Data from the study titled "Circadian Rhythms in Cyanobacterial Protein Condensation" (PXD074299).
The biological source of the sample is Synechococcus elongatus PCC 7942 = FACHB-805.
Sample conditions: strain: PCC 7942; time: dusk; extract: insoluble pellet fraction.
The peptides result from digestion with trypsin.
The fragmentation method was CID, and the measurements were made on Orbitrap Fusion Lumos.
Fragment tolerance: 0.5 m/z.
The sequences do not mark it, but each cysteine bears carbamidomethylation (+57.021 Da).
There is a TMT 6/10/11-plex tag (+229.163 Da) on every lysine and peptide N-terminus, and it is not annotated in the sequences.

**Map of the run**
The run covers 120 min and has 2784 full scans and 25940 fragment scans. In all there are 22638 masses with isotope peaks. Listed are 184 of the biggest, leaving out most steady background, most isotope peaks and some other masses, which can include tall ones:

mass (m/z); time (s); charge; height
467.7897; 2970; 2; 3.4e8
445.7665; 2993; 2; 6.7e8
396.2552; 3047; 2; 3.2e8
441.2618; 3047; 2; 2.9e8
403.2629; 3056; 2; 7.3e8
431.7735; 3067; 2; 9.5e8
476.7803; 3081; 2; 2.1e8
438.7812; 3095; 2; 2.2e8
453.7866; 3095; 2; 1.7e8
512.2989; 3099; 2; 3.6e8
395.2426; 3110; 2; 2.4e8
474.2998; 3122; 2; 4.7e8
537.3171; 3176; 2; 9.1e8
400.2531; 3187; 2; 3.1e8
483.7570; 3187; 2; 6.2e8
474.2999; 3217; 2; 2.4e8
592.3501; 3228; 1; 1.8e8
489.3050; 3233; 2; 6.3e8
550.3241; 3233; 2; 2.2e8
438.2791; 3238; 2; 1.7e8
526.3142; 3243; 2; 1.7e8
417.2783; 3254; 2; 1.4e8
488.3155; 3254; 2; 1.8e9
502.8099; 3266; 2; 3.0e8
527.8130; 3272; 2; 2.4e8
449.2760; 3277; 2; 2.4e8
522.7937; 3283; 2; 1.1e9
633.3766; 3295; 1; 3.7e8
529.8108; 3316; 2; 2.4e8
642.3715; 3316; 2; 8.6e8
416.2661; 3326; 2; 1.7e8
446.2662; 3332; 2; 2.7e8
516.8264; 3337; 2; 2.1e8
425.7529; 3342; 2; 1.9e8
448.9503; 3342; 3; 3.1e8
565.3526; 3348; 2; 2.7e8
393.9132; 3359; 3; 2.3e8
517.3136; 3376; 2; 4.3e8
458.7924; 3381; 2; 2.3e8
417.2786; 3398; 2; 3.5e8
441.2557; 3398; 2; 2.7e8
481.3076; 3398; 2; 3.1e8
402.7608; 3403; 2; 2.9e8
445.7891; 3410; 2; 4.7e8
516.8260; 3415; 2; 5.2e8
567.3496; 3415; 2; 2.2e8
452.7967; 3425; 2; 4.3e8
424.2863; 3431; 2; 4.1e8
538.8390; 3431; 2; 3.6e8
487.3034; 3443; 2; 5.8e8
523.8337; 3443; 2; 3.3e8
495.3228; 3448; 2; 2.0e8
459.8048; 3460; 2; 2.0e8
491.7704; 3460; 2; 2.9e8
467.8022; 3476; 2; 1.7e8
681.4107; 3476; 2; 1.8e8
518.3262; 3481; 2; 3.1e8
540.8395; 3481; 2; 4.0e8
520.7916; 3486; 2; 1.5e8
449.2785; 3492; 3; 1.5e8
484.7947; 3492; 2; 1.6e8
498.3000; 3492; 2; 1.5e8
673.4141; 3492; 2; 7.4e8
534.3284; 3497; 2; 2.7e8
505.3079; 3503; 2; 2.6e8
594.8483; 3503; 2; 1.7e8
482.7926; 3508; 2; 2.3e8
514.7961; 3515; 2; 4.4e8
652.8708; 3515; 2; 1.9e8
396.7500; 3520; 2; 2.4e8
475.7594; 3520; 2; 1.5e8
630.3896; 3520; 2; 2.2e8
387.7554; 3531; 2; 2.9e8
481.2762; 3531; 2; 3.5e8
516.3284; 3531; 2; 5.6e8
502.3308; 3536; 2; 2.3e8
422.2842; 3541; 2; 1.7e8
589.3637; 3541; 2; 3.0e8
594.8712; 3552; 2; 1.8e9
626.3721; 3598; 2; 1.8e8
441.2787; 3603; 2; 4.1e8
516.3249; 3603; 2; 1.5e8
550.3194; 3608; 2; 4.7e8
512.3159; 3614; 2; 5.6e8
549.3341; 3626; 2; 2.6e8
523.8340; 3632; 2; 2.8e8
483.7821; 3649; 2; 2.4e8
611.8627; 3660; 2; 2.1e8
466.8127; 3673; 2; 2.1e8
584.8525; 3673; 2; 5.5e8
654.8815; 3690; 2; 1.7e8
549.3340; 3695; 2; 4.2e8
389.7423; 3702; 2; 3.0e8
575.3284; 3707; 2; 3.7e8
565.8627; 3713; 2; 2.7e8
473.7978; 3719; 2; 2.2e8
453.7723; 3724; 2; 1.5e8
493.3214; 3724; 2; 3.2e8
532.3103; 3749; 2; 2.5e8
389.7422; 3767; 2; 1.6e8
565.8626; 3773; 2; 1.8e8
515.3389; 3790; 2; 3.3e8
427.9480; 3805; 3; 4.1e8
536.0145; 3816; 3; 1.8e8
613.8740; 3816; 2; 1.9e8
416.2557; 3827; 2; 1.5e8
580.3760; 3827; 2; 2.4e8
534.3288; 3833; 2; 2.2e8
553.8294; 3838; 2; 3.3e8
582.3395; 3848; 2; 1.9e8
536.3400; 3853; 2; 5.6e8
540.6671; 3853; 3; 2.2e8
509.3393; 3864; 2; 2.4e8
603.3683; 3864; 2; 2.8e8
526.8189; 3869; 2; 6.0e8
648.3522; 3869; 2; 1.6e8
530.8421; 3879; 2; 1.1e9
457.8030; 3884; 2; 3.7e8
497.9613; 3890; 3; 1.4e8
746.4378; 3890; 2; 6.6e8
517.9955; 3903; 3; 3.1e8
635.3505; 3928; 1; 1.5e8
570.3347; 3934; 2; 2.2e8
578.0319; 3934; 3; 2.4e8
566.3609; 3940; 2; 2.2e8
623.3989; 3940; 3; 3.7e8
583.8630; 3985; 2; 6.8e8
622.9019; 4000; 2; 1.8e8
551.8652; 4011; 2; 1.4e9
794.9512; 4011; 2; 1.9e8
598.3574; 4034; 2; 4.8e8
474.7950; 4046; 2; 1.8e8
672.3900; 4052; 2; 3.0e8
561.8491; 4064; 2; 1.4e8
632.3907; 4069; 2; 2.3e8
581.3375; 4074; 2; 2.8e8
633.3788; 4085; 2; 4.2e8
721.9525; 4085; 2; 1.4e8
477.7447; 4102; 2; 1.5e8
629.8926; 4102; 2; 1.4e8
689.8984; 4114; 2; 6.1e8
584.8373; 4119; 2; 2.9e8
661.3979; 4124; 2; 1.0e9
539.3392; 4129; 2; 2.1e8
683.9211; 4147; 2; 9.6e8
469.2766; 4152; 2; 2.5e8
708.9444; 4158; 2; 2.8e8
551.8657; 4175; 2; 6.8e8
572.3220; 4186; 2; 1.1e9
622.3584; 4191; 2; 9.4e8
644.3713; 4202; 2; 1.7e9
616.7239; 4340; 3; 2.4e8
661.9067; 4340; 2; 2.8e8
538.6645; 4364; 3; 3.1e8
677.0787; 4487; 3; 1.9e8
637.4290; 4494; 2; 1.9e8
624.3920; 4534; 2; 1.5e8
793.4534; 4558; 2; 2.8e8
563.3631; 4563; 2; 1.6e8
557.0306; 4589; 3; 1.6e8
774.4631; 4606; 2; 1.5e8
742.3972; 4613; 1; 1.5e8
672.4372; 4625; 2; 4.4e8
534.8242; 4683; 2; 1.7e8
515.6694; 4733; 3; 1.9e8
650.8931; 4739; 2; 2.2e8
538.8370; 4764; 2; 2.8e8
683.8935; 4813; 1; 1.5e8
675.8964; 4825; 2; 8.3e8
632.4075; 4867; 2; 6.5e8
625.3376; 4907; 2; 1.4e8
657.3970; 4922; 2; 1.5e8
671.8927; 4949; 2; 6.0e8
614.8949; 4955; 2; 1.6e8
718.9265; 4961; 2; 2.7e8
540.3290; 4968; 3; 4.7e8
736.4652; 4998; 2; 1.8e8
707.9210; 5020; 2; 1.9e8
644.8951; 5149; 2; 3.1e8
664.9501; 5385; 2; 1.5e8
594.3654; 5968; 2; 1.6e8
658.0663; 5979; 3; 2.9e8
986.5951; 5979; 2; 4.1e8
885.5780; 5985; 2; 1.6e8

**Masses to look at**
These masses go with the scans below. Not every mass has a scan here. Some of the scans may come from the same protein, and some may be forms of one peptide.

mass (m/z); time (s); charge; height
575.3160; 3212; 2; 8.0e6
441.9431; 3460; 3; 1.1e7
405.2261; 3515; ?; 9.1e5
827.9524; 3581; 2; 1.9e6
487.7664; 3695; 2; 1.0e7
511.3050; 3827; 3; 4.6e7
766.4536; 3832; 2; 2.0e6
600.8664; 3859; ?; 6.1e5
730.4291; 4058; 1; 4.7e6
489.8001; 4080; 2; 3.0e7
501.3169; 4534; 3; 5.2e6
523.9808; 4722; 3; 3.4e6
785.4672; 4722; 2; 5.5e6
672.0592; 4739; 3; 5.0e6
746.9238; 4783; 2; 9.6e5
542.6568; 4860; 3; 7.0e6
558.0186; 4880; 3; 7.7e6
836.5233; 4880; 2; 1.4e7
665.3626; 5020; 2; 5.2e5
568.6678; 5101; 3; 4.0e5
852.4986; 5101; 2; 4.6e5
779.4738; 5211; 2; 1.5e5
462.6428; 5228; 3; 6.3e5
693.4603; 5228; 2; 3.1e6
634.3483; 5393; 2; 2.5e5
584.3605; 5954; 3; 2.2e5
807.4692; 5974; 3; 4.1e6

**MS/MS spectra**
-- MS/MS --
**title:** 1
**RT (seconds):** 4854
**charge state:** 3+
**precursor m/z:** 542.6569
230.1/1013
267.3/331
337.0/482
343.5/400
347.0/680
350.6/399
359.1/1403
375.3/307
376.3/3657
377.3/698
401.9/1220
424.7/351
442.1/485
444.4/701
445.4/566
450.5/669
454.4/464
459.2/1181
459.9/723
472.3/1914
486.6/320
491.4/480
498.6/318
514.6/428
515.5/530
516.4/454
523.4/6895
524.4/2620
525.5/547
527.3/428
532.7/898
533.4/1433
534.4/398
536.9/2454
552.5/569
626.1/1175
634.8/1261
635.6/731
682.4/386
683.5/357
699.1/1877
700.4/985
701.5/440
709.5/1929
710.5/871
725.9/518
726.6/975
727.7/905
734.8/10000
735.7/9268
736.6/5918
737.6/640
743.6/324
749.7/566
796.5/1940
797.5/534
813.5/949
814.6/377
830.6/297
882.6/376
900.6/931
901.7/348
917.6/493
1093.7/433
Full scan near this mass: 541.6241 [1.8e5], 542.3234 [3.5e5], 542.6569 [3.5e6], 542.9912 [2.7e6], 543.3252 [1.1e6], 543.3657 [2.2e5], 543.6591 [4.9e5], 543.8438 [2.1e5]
Top candidate: FRPSLSWFK
Certainty: 0.99
Fragment matches: 376.3 is y1+ | 523.4 is y2+ | 709.5 is y3+ | 796.5 is y4+ | 1093.7 is y7+ | 533.4 is b2+ | 267.3 is b2++ | 359.1 is b4++ | 830.6 is b5+ | 917.6 is b6+ | 459.2 is b6++ | 552.5 is b7++ | 626.1 is b8++ | 700.4 is b4-NH3+ | 813.5 is b5-NH3+ | 900.6 is b6-NH3+ | 536.9 is p-H2O+++ | 524.4 is y2+ isotope | 534.4 is b2+ isotope | 701.5 is b4-NH3+ isotope | 710.5 is y3+ isotope | 797.5 is y4+ isotope | 814.6 is b5-NH3+ isotope | 901.7 is b6-NH3+ isotope

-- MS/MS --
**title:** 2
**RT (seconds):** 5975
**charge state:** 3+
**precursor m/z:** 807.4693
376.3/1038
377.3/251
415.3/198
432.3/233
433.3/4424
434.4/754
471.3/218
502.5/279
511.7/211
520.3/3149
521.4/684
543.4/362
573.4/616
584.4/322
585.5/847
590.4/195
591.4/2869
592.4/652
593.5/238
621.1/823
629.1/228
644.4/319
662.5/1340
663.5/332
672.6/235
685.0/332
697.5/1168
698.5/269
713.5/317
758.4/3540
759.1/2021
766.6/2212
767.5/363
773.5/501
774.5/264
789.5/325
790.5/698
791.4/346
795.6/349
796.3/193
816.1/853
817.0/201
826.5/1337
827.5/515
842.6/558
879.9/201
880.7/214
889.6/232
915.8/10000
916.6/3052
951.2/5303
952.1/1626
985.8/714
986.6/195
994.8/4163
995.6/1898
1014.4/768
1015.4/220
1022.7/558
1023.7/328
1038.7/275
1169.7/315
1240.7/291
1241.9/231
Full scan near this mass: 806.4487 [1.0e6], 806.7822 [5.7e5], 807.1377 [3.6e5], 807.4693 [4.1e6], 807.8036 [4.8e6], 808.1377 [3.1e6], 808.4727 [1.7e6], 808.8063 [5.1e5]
Top candidate: none found

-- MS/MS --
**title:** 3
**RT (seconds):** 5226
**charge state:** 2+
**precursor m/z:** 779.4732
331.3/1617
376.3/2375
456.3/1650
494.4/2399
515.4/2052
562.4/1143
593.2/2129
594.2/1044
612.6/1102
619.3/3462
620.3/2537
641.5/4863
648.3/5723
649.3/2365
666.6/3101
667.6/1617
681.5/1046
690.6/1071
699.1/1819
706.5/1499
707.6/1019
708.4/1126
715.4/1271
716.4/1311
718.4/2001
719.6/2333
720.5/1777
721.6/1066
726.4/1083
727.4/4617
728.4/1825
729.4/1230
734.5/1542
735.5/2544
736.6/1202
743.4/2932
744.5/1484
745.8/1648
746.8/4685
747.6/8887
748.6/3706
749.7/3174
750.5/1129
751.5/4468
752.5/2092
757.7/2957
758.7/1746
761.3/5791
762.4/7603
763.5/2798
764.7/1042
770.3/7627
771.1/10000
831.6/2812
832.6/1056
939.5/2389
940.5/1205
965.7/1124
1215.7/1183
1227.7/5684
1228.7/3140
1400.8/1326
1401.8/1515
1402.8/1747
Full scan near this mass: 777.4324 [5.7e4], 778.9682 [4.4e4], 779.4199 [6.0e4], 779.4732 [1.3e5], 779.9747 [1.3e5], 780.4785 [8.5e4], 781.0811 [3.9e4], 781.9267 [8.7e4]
Top candidate: TPLAN[Deamidated]IVGWK
Certainty: 0.95
Fragment matches: 376.3 is y1+ | 562.4 is y2+ | 619.3 is y3+ | 718.4 is y4+ | 831.6 is y5+ | 1227.7 is y9+ | 331.3 is b1+ | 612.6 is b4+ | 727.4 is b5+ | 939.5 is b7+ | 770.3 is p-H2O++ | 728.4 is b5+ isotope | 832.6 is y5+ isotope | 940.5 is b7+ isotope | 1228.7 is y9+ isotope

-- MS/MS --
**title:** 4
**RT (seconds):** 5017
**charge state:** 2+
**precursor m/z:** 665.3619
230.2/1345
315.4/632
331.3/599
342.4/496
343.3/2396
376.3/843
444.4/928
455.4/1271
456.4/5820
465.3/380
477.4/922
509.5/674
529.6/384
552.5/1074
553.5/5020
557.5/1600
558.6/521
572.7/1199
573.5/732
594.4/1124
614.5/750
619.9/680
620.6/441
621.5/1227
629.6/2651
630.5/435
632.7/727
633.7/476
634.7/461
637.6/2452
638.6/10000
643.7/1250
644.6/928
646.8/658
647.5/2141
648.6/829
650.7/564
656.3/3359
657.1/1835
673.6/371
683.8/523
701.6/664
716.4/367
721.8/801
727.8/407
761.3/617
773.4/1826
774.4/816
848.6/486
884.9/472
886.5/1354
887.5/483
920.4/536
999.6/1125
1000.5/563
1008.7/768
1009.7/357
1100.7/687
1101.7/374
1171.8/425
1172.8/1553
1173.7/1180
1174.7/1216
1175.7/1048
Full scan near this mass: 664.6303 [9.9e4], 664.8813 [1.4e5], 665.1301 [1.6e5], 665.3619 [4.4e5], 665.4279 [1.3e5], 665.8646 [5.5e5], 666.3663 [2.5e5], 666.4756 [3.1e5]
Top candidate: TLLGSFCFR
Certainty: 0.99
Fragment matches: 315.4 is y4++ | 716.4 is y5+ | 773.4 is y6+ | 886.5 is y7+ | 999.6 is y8+ | 331.3 is b1+ | 444.4 is b2+ | 557.5 is b3+ | 614.5 is b4+ | 701.6 is b5+ | 848.6 is b6+ | 1008.7 is b7+ | 465.3 is y3-NH3+ | 529.6 is a3+ | 673.6 is a5+ | 656.3 is p-H2O++ | 558.6 is b3+ isotope | 774.4 is y6+ isotope | 887.5 is y7+ isotope | 1000.5 is y8+ isotope | 1009.7 is b7+ isotope

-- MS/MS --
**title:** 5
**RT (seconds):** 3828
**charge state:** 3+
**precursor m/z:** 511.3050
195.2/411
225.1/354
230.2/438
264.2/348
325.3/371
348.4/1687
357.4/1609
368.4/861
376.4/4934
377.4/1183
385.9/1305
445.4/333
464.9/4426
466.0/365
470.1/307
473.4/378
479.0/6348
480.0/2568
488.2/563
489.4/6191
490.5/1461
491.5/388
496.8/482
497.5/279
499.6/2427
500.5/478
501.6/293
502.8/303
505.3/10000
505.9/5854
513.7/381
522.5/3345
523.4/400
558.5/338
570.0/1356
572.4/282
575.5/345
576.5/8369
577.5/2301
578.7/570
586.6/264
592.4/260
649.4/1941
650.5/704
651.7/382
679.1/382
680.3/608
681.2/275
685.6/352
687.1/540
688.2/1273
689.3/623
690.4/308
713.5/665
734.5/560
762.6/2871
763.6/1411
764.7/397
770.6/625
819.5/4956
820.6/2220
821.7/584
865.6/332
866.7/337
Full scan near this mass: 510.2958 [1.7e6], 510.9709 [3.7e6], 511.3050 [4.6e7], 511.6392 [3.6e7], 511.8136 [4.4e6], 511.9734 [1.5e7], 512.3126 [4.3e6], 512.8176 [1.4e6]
Top candidate: TNFGIGHSIK
Certainty: 0.99
Fragment matches: 376.4 is y1+ | 489.4 is y2+ | 576.5 is y3+ | 713.5 is y4+ | 770.6 is y5+ | 385.9 is y5++ | 445.4 is b2+ | 592.4 is b3+ | 649.4 is b4+ | 762.6 is b5+ | 819.5 is b6+ | 479.0 is b7++ | 522.5 is b8++ | 558.5 is y3-H2O+ | 570.0 is b9-H2O++ | 357.4 is y4++ or y8-H2O+++ | 505.3 is p-H2O+++ | 377.4 is y1+ isotope | 490.5 is y2+ isotope | 577.5 is y3+ isotope | 650.5 is b4+ isotope | 763.6 is b5+ isotope | 820.6 is b6+ isotope

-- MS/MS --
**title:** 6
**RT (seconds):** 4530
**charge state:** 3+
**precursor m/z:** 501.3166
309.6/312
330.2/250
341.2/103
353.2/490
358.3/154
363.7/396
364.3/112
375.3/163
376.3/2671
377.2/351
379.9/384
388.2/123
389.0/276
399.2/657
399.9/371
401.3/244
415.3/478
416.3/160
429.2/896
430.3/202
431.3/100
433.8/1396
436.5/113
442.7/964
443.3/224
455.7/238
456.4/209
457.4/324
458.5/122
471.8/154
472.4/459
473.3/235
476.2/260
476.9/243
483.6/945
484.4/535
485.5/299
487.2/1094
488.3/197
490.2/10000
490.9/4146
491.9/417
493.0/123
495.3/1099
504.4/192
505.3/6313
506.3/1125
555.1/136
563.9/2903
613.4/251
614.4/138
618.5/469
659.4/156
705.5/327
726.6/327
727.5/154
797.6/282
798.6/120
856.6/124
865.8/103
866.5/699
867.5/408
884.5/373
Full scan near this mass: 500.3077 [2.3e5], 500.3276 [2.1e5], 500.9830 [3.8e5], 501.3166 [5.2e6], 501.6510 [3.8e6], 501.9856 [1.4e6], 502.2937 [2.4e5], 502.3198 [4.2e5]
Top candidate: QAALLASIEK
Certainty: 0.99
Fragment matches: 376.3 is y1+ | 505.3 is y2+ | 618.5 is y3+ | 705.5 is y4+ | 353.2 is y4++ | 429.2 is b2+ | 613.4 is b4+ | 726.6 is b5+ | 797.6 is b6+ | 884.5 is b7+ | 442.7 is b7++ | 433.8 is b7-H2O++ | 490.2 is b8-H2O++ | 330.2 is a1+ | 401.3 is a2+ | 472.4 is a3+ | 563.9 is b9++ or y9-H2O++ | 495.3 is p-H2O+++ | 377.2 is y1+ isotope | 430.3 is b2+ isotope | 506.3 is y2+ isotope | 727.5 is b5+ isotope | 798.6 is b6+ isotope

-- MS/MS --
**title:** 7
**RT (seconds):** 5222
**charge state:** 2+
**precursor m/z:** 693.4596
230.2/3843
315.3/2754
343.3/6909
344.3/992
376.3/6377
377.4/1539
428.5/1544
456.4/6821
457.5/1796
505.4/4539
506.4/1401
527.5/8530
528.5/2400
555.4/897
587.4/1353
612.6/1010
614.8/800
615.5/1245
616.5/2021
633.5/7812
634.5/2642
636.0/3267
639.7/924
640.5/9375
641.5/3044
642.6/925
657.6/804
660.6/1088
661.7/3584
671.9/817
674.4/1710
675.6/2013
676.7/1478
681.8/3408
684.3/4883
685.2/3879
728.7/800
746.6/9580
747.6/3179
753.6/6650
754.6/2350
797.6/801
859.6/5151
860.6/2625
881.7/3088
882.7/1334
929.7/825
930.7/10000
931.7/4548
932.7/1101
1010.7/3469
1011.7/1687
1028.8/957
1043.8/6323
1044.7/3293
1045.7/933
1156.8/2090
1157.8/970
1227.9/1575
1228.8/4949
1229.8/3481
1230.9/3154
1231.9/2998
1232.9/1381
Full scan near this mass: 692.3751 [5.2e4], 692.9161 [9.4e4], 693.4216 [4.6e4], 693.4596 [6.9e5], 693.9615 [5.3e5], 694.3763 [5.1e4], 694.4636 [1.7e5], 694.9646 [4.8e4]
Top candidate: LIALLQEK
Certainty: 0.99
Fragment matches: 376.3 is y1+ | 505.4 is y2+ | 633.5 is y3+ | 746.6 is y4+ | 859.6 is y5+ | 930.7 is y6+ | 1043.8 is y7+ | 343.3 is b1+ | 456.4 is b2+ | 527.5 is b3+ | 640.5 is b4+ | 753.6 is b5+ | 881.7 is b6+ | 1010.7 is b7+ | 615.5 is y3-H2O+ | 616.5 is y3-NH3+ | 315.3 is a1+ | 428.5 is a2+ | 684.3 is p-H2O++ | 377.4 is y1+ isotope | 457.5 is b2+ isotope | 506.4 is y2+ isotope | 528.5 is b3+ isotope | 634.5 is y3+ isotope | 641.5 is b4+ isotope | 747.6 is y4+ isotope | 754.6 is b5+ isotope | 860.6 is y5+ isotope | 882.7 is b6+ isotope | 931.7 is y6+ isotope | 1011.7 is b7+ isotope | 1044.7 is y7+ isotope

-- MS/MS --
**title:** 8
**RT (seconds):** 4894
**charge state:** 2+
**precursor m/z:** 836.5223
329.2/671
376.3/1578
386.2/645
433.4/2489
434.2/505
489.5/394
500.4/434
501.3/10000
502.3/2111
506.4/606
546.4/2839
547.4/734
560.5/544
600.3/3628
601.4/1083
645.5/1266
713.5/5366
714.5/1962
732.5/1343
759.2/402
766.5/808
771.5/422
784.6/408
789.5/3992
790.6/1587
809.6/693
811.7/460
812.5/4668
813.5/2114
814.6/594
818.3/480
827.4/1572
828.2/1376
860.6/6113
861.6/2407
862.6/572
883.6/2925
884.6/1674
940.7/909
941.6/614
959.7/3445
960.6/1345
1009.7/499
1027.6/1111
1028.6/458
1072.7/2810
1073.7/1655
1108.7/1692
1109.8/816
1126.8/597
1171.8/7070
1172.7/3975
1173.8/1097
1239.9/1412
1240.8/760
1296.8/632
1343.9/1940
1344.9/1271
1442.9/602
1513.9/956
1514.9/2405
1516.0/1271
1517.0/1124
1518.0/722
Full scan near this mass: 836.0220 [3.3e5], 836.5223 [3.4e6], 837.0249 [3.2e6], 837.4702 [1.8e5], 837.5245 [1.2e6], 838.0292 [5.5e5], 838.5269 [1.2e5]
Top candidate: VGDVLVAGSVLGK
Certainty: 0.99
Fragment matches: 376.3 is y1+ | 433.4 is y2+ | 546.4 is y3+ | 645.5 is y4+ | 732.5 is y5+ | 789.5 is y6+ | 860.6 is y7+ | 959.7 is y8+ | 1072.7 is y9+ | 1171.8 is y10+ | 1343.9 is y12+ | 329.2 is b1+ | 386.2 is b2+ | 501.3 is b3+ | 600.3 is b4+ | 713.5 is b5+ | 812.5 is b6+ | 883.6 is b7+ | 940.7 is b8+ | 1027.6 is b9+ | 1126.8 is b10+ | 1239.9 is b11+ | 1296.8 is b12+ | 771.5 is y6-H2O+ | 1009.7 is b9-H2O+ | 1108.7 is b10-H2O+ | 784.6 is a6+ | 827.4 is p-H2O++ | 434.2 is y2+ isotope | 502.3 is b3+ isotope | 547.4 is y3+ isotope | 601.4 is b4+ isotope | 790.6 is y6+ isotope | 813.5 is b6+ isotope | 861.6 is y7+ isotope | 884.6 is b7+ isotope | 960.6 is y8+ isotope | 1028.6 is b9+ isotope | 1073.7 is y9+ isotope | 1109.8 is b10-H2O+ isotope | 1172.7 is y10+ isotope | 1240.8 is b11+ isotope | 1344.9 is y12+ isotope

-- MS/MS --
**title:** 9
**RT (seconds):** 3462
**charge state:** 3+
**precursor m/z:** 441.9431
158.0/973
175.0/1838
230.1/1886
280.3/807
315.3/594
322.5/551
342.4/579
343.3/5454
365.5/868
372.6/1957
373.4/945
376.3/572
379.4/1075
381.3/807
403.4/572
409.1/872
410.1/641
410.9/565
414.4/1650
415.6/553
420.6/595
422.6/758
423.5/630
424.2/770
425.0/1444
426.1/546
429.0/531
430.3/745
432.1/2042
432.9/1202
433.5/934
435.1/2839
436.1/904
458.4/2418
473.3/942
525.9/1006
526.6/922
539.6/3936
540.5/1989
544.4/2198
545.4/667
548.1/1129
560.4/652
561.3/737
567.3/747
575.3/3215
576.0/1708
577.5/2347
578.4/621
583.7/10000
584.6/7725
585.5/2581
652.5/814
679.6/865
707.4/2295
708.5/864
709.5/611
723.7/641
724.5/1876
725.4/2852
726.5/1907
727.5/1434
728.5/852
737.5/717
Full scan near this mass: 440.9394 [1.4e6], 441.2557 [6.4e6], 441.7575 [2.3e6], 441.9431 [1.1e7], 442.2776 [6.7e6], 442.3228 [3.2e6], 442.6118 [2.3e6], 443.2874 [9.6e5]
Top candidate: KGLSAYAR
Certainty: 0.90
Fragment matches: 175.0 is y1+ | 409.1 is y3+ | 567.3 is y5+ | 737.5 is y7+ | 379.4 is b3++ | 458.4 is b5++ | 539.6 is b6++ | 575.3 is b7++

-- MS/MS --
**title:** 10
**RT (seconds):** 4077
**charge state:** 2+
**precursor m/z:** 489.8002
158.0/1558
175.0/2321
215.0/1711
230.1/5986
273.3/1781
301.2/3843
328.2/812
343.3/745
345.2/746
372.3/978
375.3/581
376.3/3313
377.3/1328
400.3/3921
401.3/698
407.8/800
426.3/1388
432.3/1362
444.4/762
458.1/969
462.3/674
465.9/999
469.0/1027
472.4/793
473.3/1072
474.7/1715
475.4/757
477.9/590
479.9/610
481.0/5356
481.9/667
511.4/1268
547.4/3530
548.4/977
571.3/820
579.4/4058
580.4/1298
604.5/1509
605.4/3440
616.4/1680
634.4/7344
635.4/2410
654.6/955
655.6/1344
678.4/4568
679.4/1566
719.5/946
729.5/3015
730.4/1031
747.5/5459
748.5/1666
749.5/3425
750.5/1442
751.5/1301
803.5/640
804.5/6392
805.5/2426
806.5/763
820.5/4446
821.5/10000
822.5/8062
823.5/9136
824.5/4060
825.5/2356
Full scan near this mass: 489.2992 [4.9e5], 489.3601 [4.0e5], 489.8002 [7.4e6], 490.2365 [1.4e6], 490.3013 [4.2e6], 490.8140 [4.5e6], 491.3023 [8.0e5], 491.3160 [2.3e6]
Top candidate: AVFSIGR
Certainty: 0.99
Fragment matches: 175.0 is y1+ | 345.2 is y3+ | 432.3 is y4+ | 579.4 is y5+ | 678.4 is y6+ | 301.2 is b1+ | 400.3 is b2+ | 547.4 is b3+ | 634.4 is b4+ | 747.5 is b5+ | 804.5 is b6+ | 328.2 is y3-NH3+ | 616.4 is b4-H2O+ | 729.5 is b5-H2O+ | 273.3 is a1+ | 372.3 is a2+ | 481.0 is p-H2O++ | 401.3 is b2+ isotope | 548.4 is b3+ isotope | 580.4 is y5+ isotope | 635.4 is b4+ isotope | 679.4 is y6+ isotope | 730.4 is b5-H2O+ isotope | 748.5 is b5+ isotope | 805.5 is b6+ isotope

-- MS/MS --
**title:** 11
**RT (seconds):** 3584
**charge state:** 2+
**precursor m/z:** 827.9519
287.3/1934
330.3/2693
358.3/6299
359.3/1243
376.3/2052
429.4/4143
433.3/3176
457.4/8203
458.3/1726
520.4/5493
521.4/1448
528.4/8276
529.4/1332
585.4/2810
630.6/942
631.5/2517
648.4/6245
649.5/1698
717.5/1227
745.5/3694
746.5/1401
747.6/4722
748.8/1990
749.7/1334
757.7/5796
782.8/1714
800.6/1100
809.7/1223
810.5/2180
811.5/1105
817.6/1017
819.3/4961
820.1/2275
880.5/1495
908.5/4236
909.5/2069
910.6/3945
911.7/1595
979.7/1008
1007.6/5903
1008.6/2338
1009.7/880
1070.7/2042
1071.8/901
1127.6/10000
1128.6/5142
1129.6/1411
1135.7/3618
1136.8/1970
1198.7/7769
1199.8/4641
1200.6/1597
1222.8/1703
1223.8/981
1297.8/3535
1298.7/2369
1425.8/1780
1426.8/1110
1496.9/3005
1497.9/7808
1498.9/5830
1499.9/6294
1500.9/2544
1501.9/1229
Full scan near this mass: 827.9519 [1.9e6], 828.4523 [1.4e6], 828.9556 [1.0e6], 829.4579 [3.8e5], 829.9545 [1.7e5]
Top candidate: GAVAGCYVQSGK
Certainty: 0.99
Fragment matches: 376.3 is y1+ | 433.3 is y2+ | 520.4 is y3+ | 648.4 is y4+ | 747.6 is y5+ | 910.6 is y6+ | 1070.7 is y7+ | 1127.6 is y8+ | 1198.7 is y9+ | 1297.8 is y10+ | 287.3 is b1+ | 358.3 is b2+ | 457.4 is b3+ | 528.4 is b4+ | 585.4 is b5+ | 745.5 is b6+ | 908.5 is b7+ | 1007.6 is b8+ | 1135.7 is b9+ | 1222.8 is b10+ | 330.3 is a2+ | 429.4 is a3+ | 717.5 is a6+ | 880.5 is a7+ | 819.3 is p-H2O++ | 458.3 is b3+ isotope | 521.4 is y3+ isotope | 529.4 is b4+ isotope | 649.5 is y4+ isotope | 746.5 is b6+ isotope | 748.8 is y5+ isotope | 909.5 is b7+ isotope | 911.7 is y6+ isotope | 1008.6 is b8+ isotope | 1071.8 is y7+ isotope | 1128.6 is y8+ isotope | 1136.8 is b9+ isotope | 1199.8 is y9+ isotope | 1223.8 is b10+ isotope | 1298.7 is y10+ isotope

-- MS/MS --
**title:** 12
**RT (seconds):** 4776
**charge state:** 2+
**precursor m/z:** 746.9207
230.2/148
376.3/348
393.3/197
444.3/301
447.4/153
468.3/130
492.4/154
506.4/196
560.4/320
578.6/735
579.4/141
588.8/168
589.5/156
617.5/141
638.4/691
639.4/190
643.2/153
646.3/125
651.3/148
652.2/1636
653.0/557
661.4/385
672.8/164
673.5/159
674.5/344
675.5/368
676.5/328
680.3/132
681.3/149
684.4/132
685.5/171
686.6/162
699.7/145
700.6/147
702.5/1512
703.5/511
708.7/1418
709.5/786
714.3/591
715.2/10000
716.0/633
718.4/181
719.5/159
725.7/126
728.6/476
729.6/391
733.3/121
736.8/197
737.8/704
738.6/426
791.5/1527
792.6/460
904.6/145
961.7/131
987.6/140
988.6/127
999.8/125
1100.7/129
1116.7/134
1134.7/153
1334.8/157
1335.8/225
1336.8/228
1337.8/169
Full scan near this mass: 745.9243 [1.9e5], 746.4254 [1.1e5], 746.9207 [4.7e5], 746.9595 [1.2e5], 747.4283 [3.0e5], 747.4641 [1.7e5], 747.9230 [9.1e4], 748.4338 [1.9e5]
Top candidate: YLGIDLGPM[Oxidation]IR
Certainty: 0.90
Fragment matches: 702.5 is y6+ | 791.5 is b5+ | 703.5 is y6+ isotope | 792.6 is b5+ isotope

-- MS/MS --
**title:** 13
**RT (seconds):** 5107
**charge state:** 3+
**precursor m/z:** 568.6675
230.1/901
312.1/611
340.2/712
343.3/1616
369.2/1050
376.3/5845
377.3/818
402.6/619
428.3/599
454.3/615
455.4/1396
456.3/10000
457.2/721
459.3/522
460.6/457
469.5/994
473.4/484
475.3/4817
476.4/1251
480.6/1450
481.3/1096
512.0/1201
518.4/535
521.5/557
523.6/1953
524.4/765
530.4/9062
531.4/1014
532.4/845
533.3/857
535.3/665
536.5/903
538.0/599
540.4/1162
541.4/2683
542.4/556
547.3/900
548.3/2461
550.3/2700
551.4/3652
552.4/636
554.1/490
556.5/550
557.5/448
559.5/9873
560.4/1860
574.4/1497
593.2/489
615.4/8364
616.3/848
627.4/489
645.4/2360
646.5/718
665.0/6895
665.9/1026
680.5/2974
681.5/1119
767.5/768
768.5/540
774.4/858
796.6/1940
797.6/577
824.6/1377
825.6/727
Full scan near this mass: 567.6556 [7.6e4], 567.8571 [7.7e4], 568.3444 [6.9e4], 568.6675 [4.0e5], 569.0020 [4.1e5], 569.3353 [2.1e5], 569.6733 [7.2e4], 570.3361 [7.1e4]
Top candidate: GNPEFWVAVVK
Certainty: 0.99
Fragment matches: 376.3 is y1+ | 475.3 is y2+ | 574.4 is y3+ | 645.4 is y4+ | 774.4 is b5+ | 480.6 is b6++ | 530.4 is b7++ | 615.4 is b9++ | 665.0 is b10++ | 377.3 is y1+ isotope | 476.4 is y2+ isotope | 646.5 is y4+ isotope

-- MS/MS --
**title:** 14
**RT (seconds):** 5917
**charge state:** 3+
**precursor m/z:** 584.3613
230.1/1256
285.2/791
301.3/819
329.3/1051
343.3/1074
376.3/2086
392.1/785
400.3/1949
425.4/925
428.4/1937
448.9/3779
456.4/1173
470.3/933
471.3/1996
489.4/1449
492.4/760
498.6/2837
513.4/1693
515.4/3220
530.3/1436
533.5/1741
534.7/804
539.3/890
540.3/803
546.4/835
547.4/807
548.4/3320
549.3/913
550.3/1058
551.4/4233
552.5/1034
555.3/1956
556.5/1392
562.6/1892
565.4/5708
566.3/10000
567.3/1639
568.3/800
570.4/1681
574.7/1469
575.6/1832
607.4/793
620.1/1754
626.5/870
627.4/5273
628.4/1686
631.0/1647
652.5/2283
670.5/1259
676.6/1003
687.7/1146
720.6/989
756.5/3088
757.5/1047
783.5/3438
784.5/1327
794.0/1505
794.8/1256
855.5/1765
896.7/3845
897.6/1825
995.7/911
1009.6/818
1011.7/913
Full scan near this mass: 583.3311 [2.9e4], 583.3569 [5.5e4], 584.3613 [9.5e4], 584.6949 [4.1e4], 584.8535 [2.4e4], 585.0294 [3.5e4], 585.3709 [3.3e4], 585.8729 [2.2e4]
Top candidate: NNVLARVLEHK
Certainty: 0.95
Fragment matches: 376.3 is y1+ | 513.4 is y2+ | 670.5 is b4+ | 620.1 is b9++ | 539.3 is b3-H2O+ | 652.5 is b4-H2O+

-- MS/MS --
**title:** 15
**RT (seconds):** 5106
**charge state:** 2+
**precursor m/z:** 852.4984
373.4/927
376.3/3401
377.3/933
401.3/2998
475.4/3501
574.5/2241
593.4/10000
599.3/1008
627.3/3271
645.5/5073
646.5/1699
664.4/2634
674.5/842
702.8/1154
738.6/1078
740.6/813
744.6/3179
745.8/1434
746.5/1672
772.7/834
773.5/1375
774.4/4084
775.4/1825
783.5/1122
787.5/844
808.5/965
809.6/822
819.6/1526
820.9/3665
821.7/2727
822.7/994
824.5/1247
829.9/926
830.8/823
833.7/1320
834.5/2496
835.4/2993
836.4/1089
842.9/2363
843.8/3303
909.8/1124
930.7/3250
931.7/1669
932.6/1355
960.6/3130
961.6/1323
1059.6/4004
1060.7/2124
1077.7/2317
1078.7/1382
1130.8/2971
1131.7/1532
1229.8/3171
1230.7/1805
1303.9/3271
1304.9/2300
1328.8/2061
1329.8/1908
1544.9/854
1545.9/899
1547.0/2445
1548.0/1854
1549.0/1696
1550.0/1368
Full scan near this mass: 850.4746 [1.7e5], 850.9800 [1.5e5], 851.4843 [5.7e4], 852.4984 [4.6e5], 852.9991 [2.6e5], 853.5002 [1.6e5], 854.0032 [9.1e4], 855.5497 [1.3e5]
Same neutral mass as scan 13, in a different charge state and at about the same time. Shared peaks include scan 13's b5+, y1+, y2+, y3+ and y4+.
Top candidate: GNPEFWVAVVK
Certainty: 0.99
Fragment matches: 376.3 is y1+ | 475.4 is y2+ | 574.5 is y3+ | 645.5 is y4+ | 744.6 is y5+ | 930.7 is y6+ | 1077.7 is y7+ | 1303.9 is y9+ | 401.3 is b2+ | 627.3 is b4+ | 774.4 is b5+ | 960.6 is b6+ | 1059.6 is b7+ | 1130.8 is b8+ | 1229.8 is b9+ | 1328.8 is b10+ | 599.3 is a4+ | 746.5 is a5+ | 843.8 is p-H2O++ | 377.3 is y1+ isotope | 646.5 is y4+ isotope | 745.8 is y5+ isotope | 775.4 is b5+ isotope | 931.7 is y6+ isotope | 961.6 is b6+ isotope | 1078.7 is y7+ isotope | 1131.7 is b8+ isotope | 1230.7 is b9+ isotope | 1304.9 is y9+ isotope | 1329.8 is b10+ isotope

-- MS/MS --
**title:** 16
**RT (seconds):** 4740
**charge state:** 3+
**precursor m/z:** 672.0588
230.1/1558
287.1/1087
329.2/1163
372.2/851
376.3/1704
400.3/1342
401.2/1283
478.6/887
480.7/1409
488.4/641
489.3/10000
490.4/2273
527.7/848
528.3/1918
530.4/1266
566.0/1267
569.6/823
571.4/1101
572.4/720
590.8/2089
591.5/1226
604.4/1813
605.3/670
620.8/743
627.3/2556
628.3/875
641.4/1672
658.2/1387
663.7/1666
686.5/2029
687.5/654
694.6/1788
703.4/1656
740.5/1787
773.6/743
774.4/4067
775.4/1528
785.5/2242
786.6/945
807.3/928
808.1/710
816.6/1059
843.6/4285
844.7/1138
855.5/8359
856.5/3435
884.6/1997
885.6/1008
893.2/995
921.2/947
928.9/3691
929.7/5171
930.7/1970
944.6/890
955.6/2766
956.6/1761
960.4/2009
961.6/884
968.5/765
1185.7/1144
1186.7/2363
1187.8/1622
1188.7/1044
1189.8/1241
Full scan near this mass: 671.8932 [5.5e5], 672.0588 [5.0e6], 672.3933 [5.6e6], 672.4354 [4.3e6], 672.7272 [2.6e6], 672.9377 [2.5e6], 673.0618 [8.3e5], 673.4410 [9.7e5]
Compared with scan 15, this peptide measures about 310.17 Da heavier. Shared peaks include that scan's b4+, b5+ and b6+. Moved by the same mass: that scan's y1+ to 686.5 (y4+ here), y2+ to 785.5 (y5+ here), y3+ to 884.6 (y6+ here), y4+ to 955.6 (y7+ here).
Top candidate: GNPEFWVAVVKPGR
Certainty: 0.99
Fragment matches: 329.2 is y3+ | 686.5 is y4+ | 785.5 is y5+ | 884.6 is y6+ | 955.6 is y7+ | 478.6 is y7++ | 528.3 is y8++ | 620.8 is y9++ | 694.6 is y10++ | 807.3 is y12++ | 287.1 is b1+ | 627.3 is b4+ | 774.4 is b5+ | 960.4 is b6+ | 530.4 is b7++ | 566.0 is b8++ | 843.6 is b11++ | 855.5 is y13-H2O++ | 628.3 is b4+ isotope | 687.5 is y4+ isotope | 775.4 is b5+ isotope | 786.6 is y5+ isotope | 885.6 is y6+ isotope | 956.6 is y7+ isotope | 961.6 is b6+ isotope

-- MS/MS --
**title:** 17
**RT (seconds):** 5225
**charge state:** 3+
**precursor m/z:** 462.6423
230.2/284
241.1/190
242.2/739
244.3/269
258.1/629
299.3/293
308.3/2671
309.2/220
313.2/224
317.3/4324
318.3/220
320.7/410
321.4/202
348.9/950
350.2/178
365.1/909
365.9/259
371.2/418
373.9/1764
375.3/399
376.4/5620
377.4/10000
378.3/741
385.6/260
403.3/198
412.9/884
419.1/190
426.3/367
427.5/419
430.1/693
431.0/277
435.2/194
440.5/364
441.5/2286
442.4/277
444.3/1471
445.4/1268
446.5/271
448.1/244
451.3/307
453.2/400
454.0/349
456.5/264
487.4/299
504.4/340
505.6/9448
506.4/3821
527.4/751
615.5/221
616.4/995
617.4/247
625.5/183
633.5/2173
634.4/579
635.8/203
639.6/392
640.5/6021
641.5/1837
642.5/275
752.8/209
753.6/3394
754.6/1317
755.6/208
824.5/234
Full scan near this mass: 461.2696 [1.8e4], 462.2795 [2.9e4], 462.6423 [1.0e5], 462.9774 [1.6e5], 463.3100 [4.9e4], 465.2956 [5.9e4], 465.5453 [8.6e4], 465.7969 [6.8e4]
Same neutral mass as scan 7, in a different charge state and at about the same time. Recurring here: scan 7's b2+, b3+, b4+, b5+, y1+ and y3+.
Top candidate: LIALLQEK
Certainty: 0.99
Fragment matches: 376.4 is y1+ | 633.5 is y3+ | 317.3 is y3++ | 373.9 is y4++ | 456.5 is b2+ | 527.4 is b3+ | 640.5 is b4+ | 753.6 is b5+ | 377.4 is b5++ | 441.5 is b6++ | 487.4 is y2-H2O+ | 616.4 is y3-NH3+ | 505.6 is y2+ or b7++ | 617.4 is y3-NH3+ isotope | 634.4 is y3+ isotope | 641.5 is b4+ isotope | 754.6 is b5+ isotope

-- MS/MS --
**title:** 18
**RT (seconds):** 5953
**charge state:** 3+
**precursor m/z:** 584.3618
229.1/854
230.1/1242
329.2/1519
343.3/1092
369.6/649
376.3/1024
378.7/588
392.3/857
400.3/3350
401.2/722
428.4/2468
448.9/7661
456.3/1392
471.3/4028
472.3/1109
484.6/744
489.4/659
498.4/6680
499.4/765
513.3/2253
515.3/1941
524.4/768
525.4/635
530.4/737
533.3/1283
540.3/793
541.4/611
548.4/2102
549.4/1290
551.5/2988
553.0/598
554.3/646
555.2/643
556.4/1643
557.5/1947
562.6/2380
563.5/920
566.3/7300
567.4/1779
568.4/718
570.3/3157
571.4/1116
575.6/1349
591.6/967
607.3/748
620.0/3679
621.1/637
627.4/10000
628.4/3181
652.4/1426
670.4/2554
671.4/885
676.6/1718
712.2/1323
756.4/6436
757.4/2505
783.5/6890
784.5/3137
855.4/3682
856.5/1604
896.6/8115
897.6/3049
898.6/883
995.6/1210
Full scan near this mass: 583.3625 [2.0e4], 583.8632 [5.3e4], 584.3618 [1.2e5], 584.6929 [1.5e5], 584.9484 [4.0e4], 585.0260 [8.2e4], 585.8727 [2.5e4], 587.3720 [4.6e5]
Same precursor as scan 14. Recurring here: that scan's b4+, b9++, y1+ and y2+.
Top candidate: NNVLARVLEHK
Certainty: 0.95
Fragment matches: 376.3 is y1+ | 513.3 is y2+ | 557.5 is b3+ | 670.4 is b4+ | 620.0 is b9++ | 540.3 is b3-NH3+ | 652.4 is b4-H2O+ | 671.4 is b4+ isotope

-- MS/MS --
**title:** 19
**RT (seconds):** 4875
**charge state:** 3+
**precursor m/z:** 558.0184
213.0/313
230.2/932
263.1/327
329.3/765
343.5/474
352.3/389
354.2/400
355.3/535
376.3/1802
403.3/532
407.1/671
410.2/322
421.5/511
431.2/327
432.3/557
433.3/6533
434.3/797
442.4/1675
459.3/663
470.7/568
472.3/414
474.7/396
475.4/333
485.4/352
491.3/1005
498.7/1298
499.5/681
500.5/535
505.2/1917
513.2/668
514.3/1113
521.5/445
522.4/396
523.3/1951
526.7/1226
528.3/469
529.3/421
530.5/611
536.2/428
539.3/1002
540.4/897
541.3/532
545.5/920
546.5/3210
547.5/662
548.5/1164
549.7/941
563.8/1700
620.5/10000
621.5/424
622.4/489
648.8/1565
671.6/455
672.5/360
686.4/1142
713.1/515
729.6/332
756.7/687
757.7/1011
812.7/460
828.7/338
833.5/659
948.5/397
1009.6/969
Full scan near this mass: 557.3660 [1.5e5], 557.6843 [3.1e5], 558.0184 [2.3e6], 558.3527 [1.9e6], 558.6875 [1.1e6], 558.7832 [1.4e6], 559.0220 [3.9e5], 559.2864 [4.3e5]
The same neutral mass as scan 8, in a different charge state and at about the same time. Shared peaks include that scan's b1+, b6+, y1+, y2+ and y3+.
Top candidate: VGDVLVAGSVLGK
Certainty: 0.99
Fragment matches: 376.3 is y1+ | 433.3 is y2+ | 546.5 is y3+ | 329.3 is b1+ | 812.7 is b6+ | 442.4 is b7++ | 514.3 is b9++ | 563.8 is b10++ | 620.5 is b11++ | 648.8 is b12++ | 1009.6 is b9-H2O+ | 434.3 is y2+ isotope | 547.5 is y3+ isotope

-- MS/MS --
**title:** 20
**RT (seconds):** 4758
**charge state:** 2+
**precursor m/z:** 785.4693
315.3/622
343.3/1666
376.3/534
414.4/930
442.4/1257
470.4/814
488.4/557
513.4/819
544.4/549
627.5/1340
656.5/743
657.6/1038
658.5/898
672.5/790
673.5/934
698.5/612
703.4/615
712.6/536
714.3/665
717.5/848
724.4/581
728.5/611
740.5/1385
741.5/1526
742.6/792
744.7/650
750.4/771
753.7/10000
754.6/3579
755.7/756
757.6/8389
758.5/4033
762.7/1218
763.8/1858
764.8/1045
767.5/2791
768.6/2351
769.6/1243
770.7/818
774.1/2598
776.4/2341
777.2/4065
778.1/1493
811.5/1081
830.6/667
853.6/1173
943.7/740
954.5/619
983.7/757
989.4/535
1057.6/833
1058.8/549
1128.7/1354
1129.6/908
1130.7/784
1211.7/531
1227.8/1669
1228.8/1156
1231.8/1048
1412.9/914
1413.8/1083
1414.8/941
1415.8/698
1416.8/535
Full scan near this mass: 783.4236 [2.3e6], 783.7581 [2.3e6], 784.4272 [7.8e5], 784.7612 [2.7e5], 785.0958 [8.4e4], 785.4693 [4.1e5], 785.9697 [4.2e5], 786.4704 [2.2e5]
Top candidate: LVANLITQAGANR
Certainty: 0.99
Fragment matches: 488.4 is y5+ | 717.5 is y7+ | 830.6 is y8+ | 943.7 is y9+ | 1057.6 is y10+ | 1128.7 is y11+ | 1227.8 is y12+ | 343.3 is b1+ | 442.4 is b2+ | 513.4 is b3+ | 627.5 is b4+ | 740.5 is b5+ | 853.6 is b6+ | 954.5 is b7+ | 470.4 is y5-H2O+ | 315.3 is a1+ | 414.4 is a2+ | 712.6 is a5+ | 776.4 is p-H2O++ | 1058.8 is y10+ isotope | 1129.6 is y11+ isotope | 1228.8 is y12+ isotope

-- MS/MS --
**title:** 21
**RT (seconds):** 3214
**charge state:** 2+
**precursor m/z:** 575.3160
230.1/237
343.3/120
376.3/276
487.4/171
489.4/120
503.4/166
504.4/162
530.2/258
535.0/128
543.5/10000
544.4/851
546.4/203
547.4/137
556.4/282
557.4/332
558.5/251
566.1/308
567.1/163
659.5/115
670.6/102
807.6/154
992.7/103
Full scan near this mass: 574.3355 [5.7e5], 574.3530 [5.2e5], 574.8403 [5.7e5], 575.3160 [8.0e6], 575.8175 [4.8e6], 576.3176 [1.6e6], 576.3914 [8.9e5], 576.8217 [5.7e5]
Top candidate: LQQAM[Oxidation]ASR
Certainty: 0.90
Fragment matches: 670.6 is b4+

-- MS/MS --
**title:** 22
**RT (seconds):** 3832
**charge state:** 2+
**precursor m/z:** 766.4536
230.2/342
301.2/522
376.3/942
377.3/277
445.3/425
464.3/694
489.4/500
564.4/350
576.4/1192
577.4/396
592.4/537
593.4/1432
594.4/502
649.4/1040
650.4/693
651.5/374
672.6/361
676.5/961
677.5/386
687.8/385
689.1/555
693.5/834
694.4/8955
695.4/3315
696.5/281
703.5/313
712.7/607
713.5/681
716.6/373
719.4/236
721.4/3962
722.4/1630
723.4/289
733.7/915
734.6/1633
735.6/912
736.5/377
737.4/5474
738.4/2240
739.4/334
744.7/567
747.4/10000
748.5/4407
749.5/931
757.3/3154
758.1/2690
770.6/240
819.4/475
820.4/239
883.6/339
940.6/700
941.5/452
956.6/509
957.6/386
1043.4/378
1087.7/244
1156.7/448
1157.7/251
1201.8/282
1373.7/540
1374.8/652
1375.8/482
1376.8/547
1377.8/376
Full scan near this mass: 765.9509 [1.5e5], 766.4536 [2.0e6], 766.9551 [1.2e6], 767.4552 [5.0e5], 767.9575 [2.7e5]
The same neutral mass as scan 5, at another charge and at about the same time. The peaks in common include that scan's b3+, b4+, b6+, y1+, y2+, y3+, y4+ and y5+.
Top candidate: TNFGIGHSIK
Certainty: 0.99
Fragment matches: 376.3 is y1+ | 489.4 is y2+ | 576.4 is y3+ | 713.5 is y4+ | 770.6 is y5+ | 883.6 is y6+ | 940.6 is y7+ | 1087.7 is y8+ | 1201.8 is y9+ | 445.3 is b2+ | 592.4 is b3+ | 649.4 is b4+ | 819.4 is b6+ | 956.6 is b7+ | 1043.4 is b8+ | 1156.7 is b9+ | 564.4 is a3+ | 757.3 is p-H2O++ | 377.3 is y1+ isotope | 577.4 is y3+ isotope | 820.4 is b6+ isotope | 941.5 is y7+ isotope | 957.6 is b7+ isotope | 1157.7 is b9+ isotope

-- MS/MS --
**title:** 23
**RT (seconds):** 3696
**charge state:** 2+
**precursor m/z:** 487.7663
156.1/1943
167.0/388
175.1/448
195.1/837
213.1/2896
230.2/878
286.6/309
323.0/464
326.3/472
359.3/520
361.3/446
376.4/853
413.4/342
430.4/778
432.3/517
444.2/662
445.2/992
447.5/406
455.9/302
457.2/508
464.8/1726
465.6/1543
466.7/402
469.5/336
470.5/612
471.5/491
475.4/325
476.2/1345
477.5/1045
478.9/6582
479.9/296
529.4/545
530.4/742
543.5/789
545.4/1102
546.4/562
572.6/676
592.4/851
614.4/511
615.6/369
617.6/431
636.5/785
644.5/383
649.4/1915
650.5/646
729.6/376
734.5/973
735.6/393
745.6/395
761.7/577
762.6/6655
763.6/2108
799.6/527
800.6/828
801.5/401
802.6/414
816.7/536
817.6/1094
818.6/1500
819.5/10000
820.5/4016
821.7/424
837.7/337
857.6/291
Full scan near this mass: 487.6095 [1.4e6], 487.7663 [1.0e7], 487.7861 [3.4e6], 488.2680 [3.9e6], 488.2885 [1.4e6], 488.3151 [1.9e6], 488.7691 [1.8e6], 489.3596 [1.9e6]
Compared with scan 22, the neutral mass is about 557.37 Da lighter. The peaks in common include scan 22's b2+, b3+, b4+ and b6+. Moved by the same mass: that scan's y4+ to 156.1 (y1+ here), y5+ to 213.1 (y2+ here), y6+ to 326.3 (y3+ here), y8+ to 530.4 (y5+ here), y9+ to 644.5 (y6+ here).
Top candidate: TNFGIGH
Certainty: 0.98
Fragment matches: 156.1 is y1+ | 213.1 is y2+ | 326.3 is y3+ | 530.4 is y5+ | 644.5 is y6+ | 445.2 is b2+ | 592.4 is b3+ | 649.4 is b4+ | 762.6 is b5+ | 819.5 is b6+ | 195.1 is y2-H2O+ | 745.6 is b5-NH3+ | 802.6 is b6-NH3+ | 734.5 is a5+ | 478.9 is p-H2O++ | 650.5 is b4+ isotope | 763.6 is b5+ isotope | 820.5 is b6+ isotope

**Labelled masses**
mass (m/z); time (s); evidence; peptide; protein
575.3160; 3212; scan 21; LQQAM[Oxidation]ASR; infB
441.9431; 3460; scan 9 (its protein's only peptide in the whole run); KGLSAYAR; rpmB (rests on one peptide)
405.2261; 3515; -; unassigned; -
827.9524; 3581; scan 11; GAVAGCYVQSGK; infB
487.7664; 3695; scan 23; TNFGIGH; psaB
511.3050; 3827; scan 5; TNFGIGHSIK; psaB
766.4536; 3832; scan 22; TNFGIGHSIK; psaB
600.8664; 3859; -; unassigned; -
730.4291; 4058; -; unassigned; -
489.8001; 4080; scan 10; AVFSIGR; infB
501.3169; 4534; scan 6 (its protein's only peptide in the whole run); QAALLASIEK; DUF3086 domain-containing protein (Q31RA7) (rests on one peptide)
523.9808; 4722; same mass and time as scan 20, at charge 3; LVANLITQAGANR; prs
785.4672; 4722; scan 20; LVANLITQAGANR; prs
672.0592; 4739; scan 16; GNPEFWVAVVKPGR; rplP
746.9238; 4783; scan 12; YLGIDLGPM[Oxidation]IR; prs
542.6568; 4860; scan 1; FRPSLSWFK; psaB
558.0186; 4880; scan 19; VGDVLVAGSVLGK; infB
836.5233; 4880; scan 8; VGDVLVAGSVLGK; infB
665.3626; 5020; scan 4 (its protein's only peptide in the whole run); TLLGSFCFR; ATPase (Q31PP8) (rests on one peptide)
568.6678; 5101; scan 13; GNPEFWVAVVK; rplP
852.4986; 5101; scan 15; GNPEFWVAVVK; rplP
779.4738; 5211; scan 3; TPLAN[Deamidated]IVGWK; psaB
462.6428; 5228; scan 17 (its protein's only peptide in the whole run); LIALLQEK; Type I restriction-modification (Q31PC5) (rests on one peptide)
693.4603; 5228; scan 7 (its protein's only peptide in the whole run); LIALLQEK; Type I restriction-modification (Q31PC5) (rests on one peptide)
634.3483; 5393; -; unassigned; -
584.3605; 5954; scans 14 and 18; NNVLARVLEHK; psaB
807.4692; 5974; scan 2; unassigned; -

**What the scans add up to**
- Scans 1, 3, 5, 14, 18, 22 and 23: 5 peptides of Photosystem I P700 chlorophyll a apoprotein A2 (psaB, Q31LJ1). These scans cover residues 161-169, 293-302, 405-415 and 685-694 of its 734 residues.
- Scans 8, 10, 11, 19 and 21: 4 peptides of Translation initiation factor IF-2 (infB, Q31LL9). These scans cover residues 730-742, 803-810 and 942-960 of its 1030 residues.
- Scans 12 and 20: 2 peptides of Ribose-phosphate pyrophosphokinase (prs, Q59988). These scans cover residues 40-50 and 129-141 of its 331 residues.
- Scans 13, 15 and 16: 2 peptides of Large ribosomal subunit protein uL16 (rplP, Q31L14). These scans cover residues 88-101 of its 142 residues.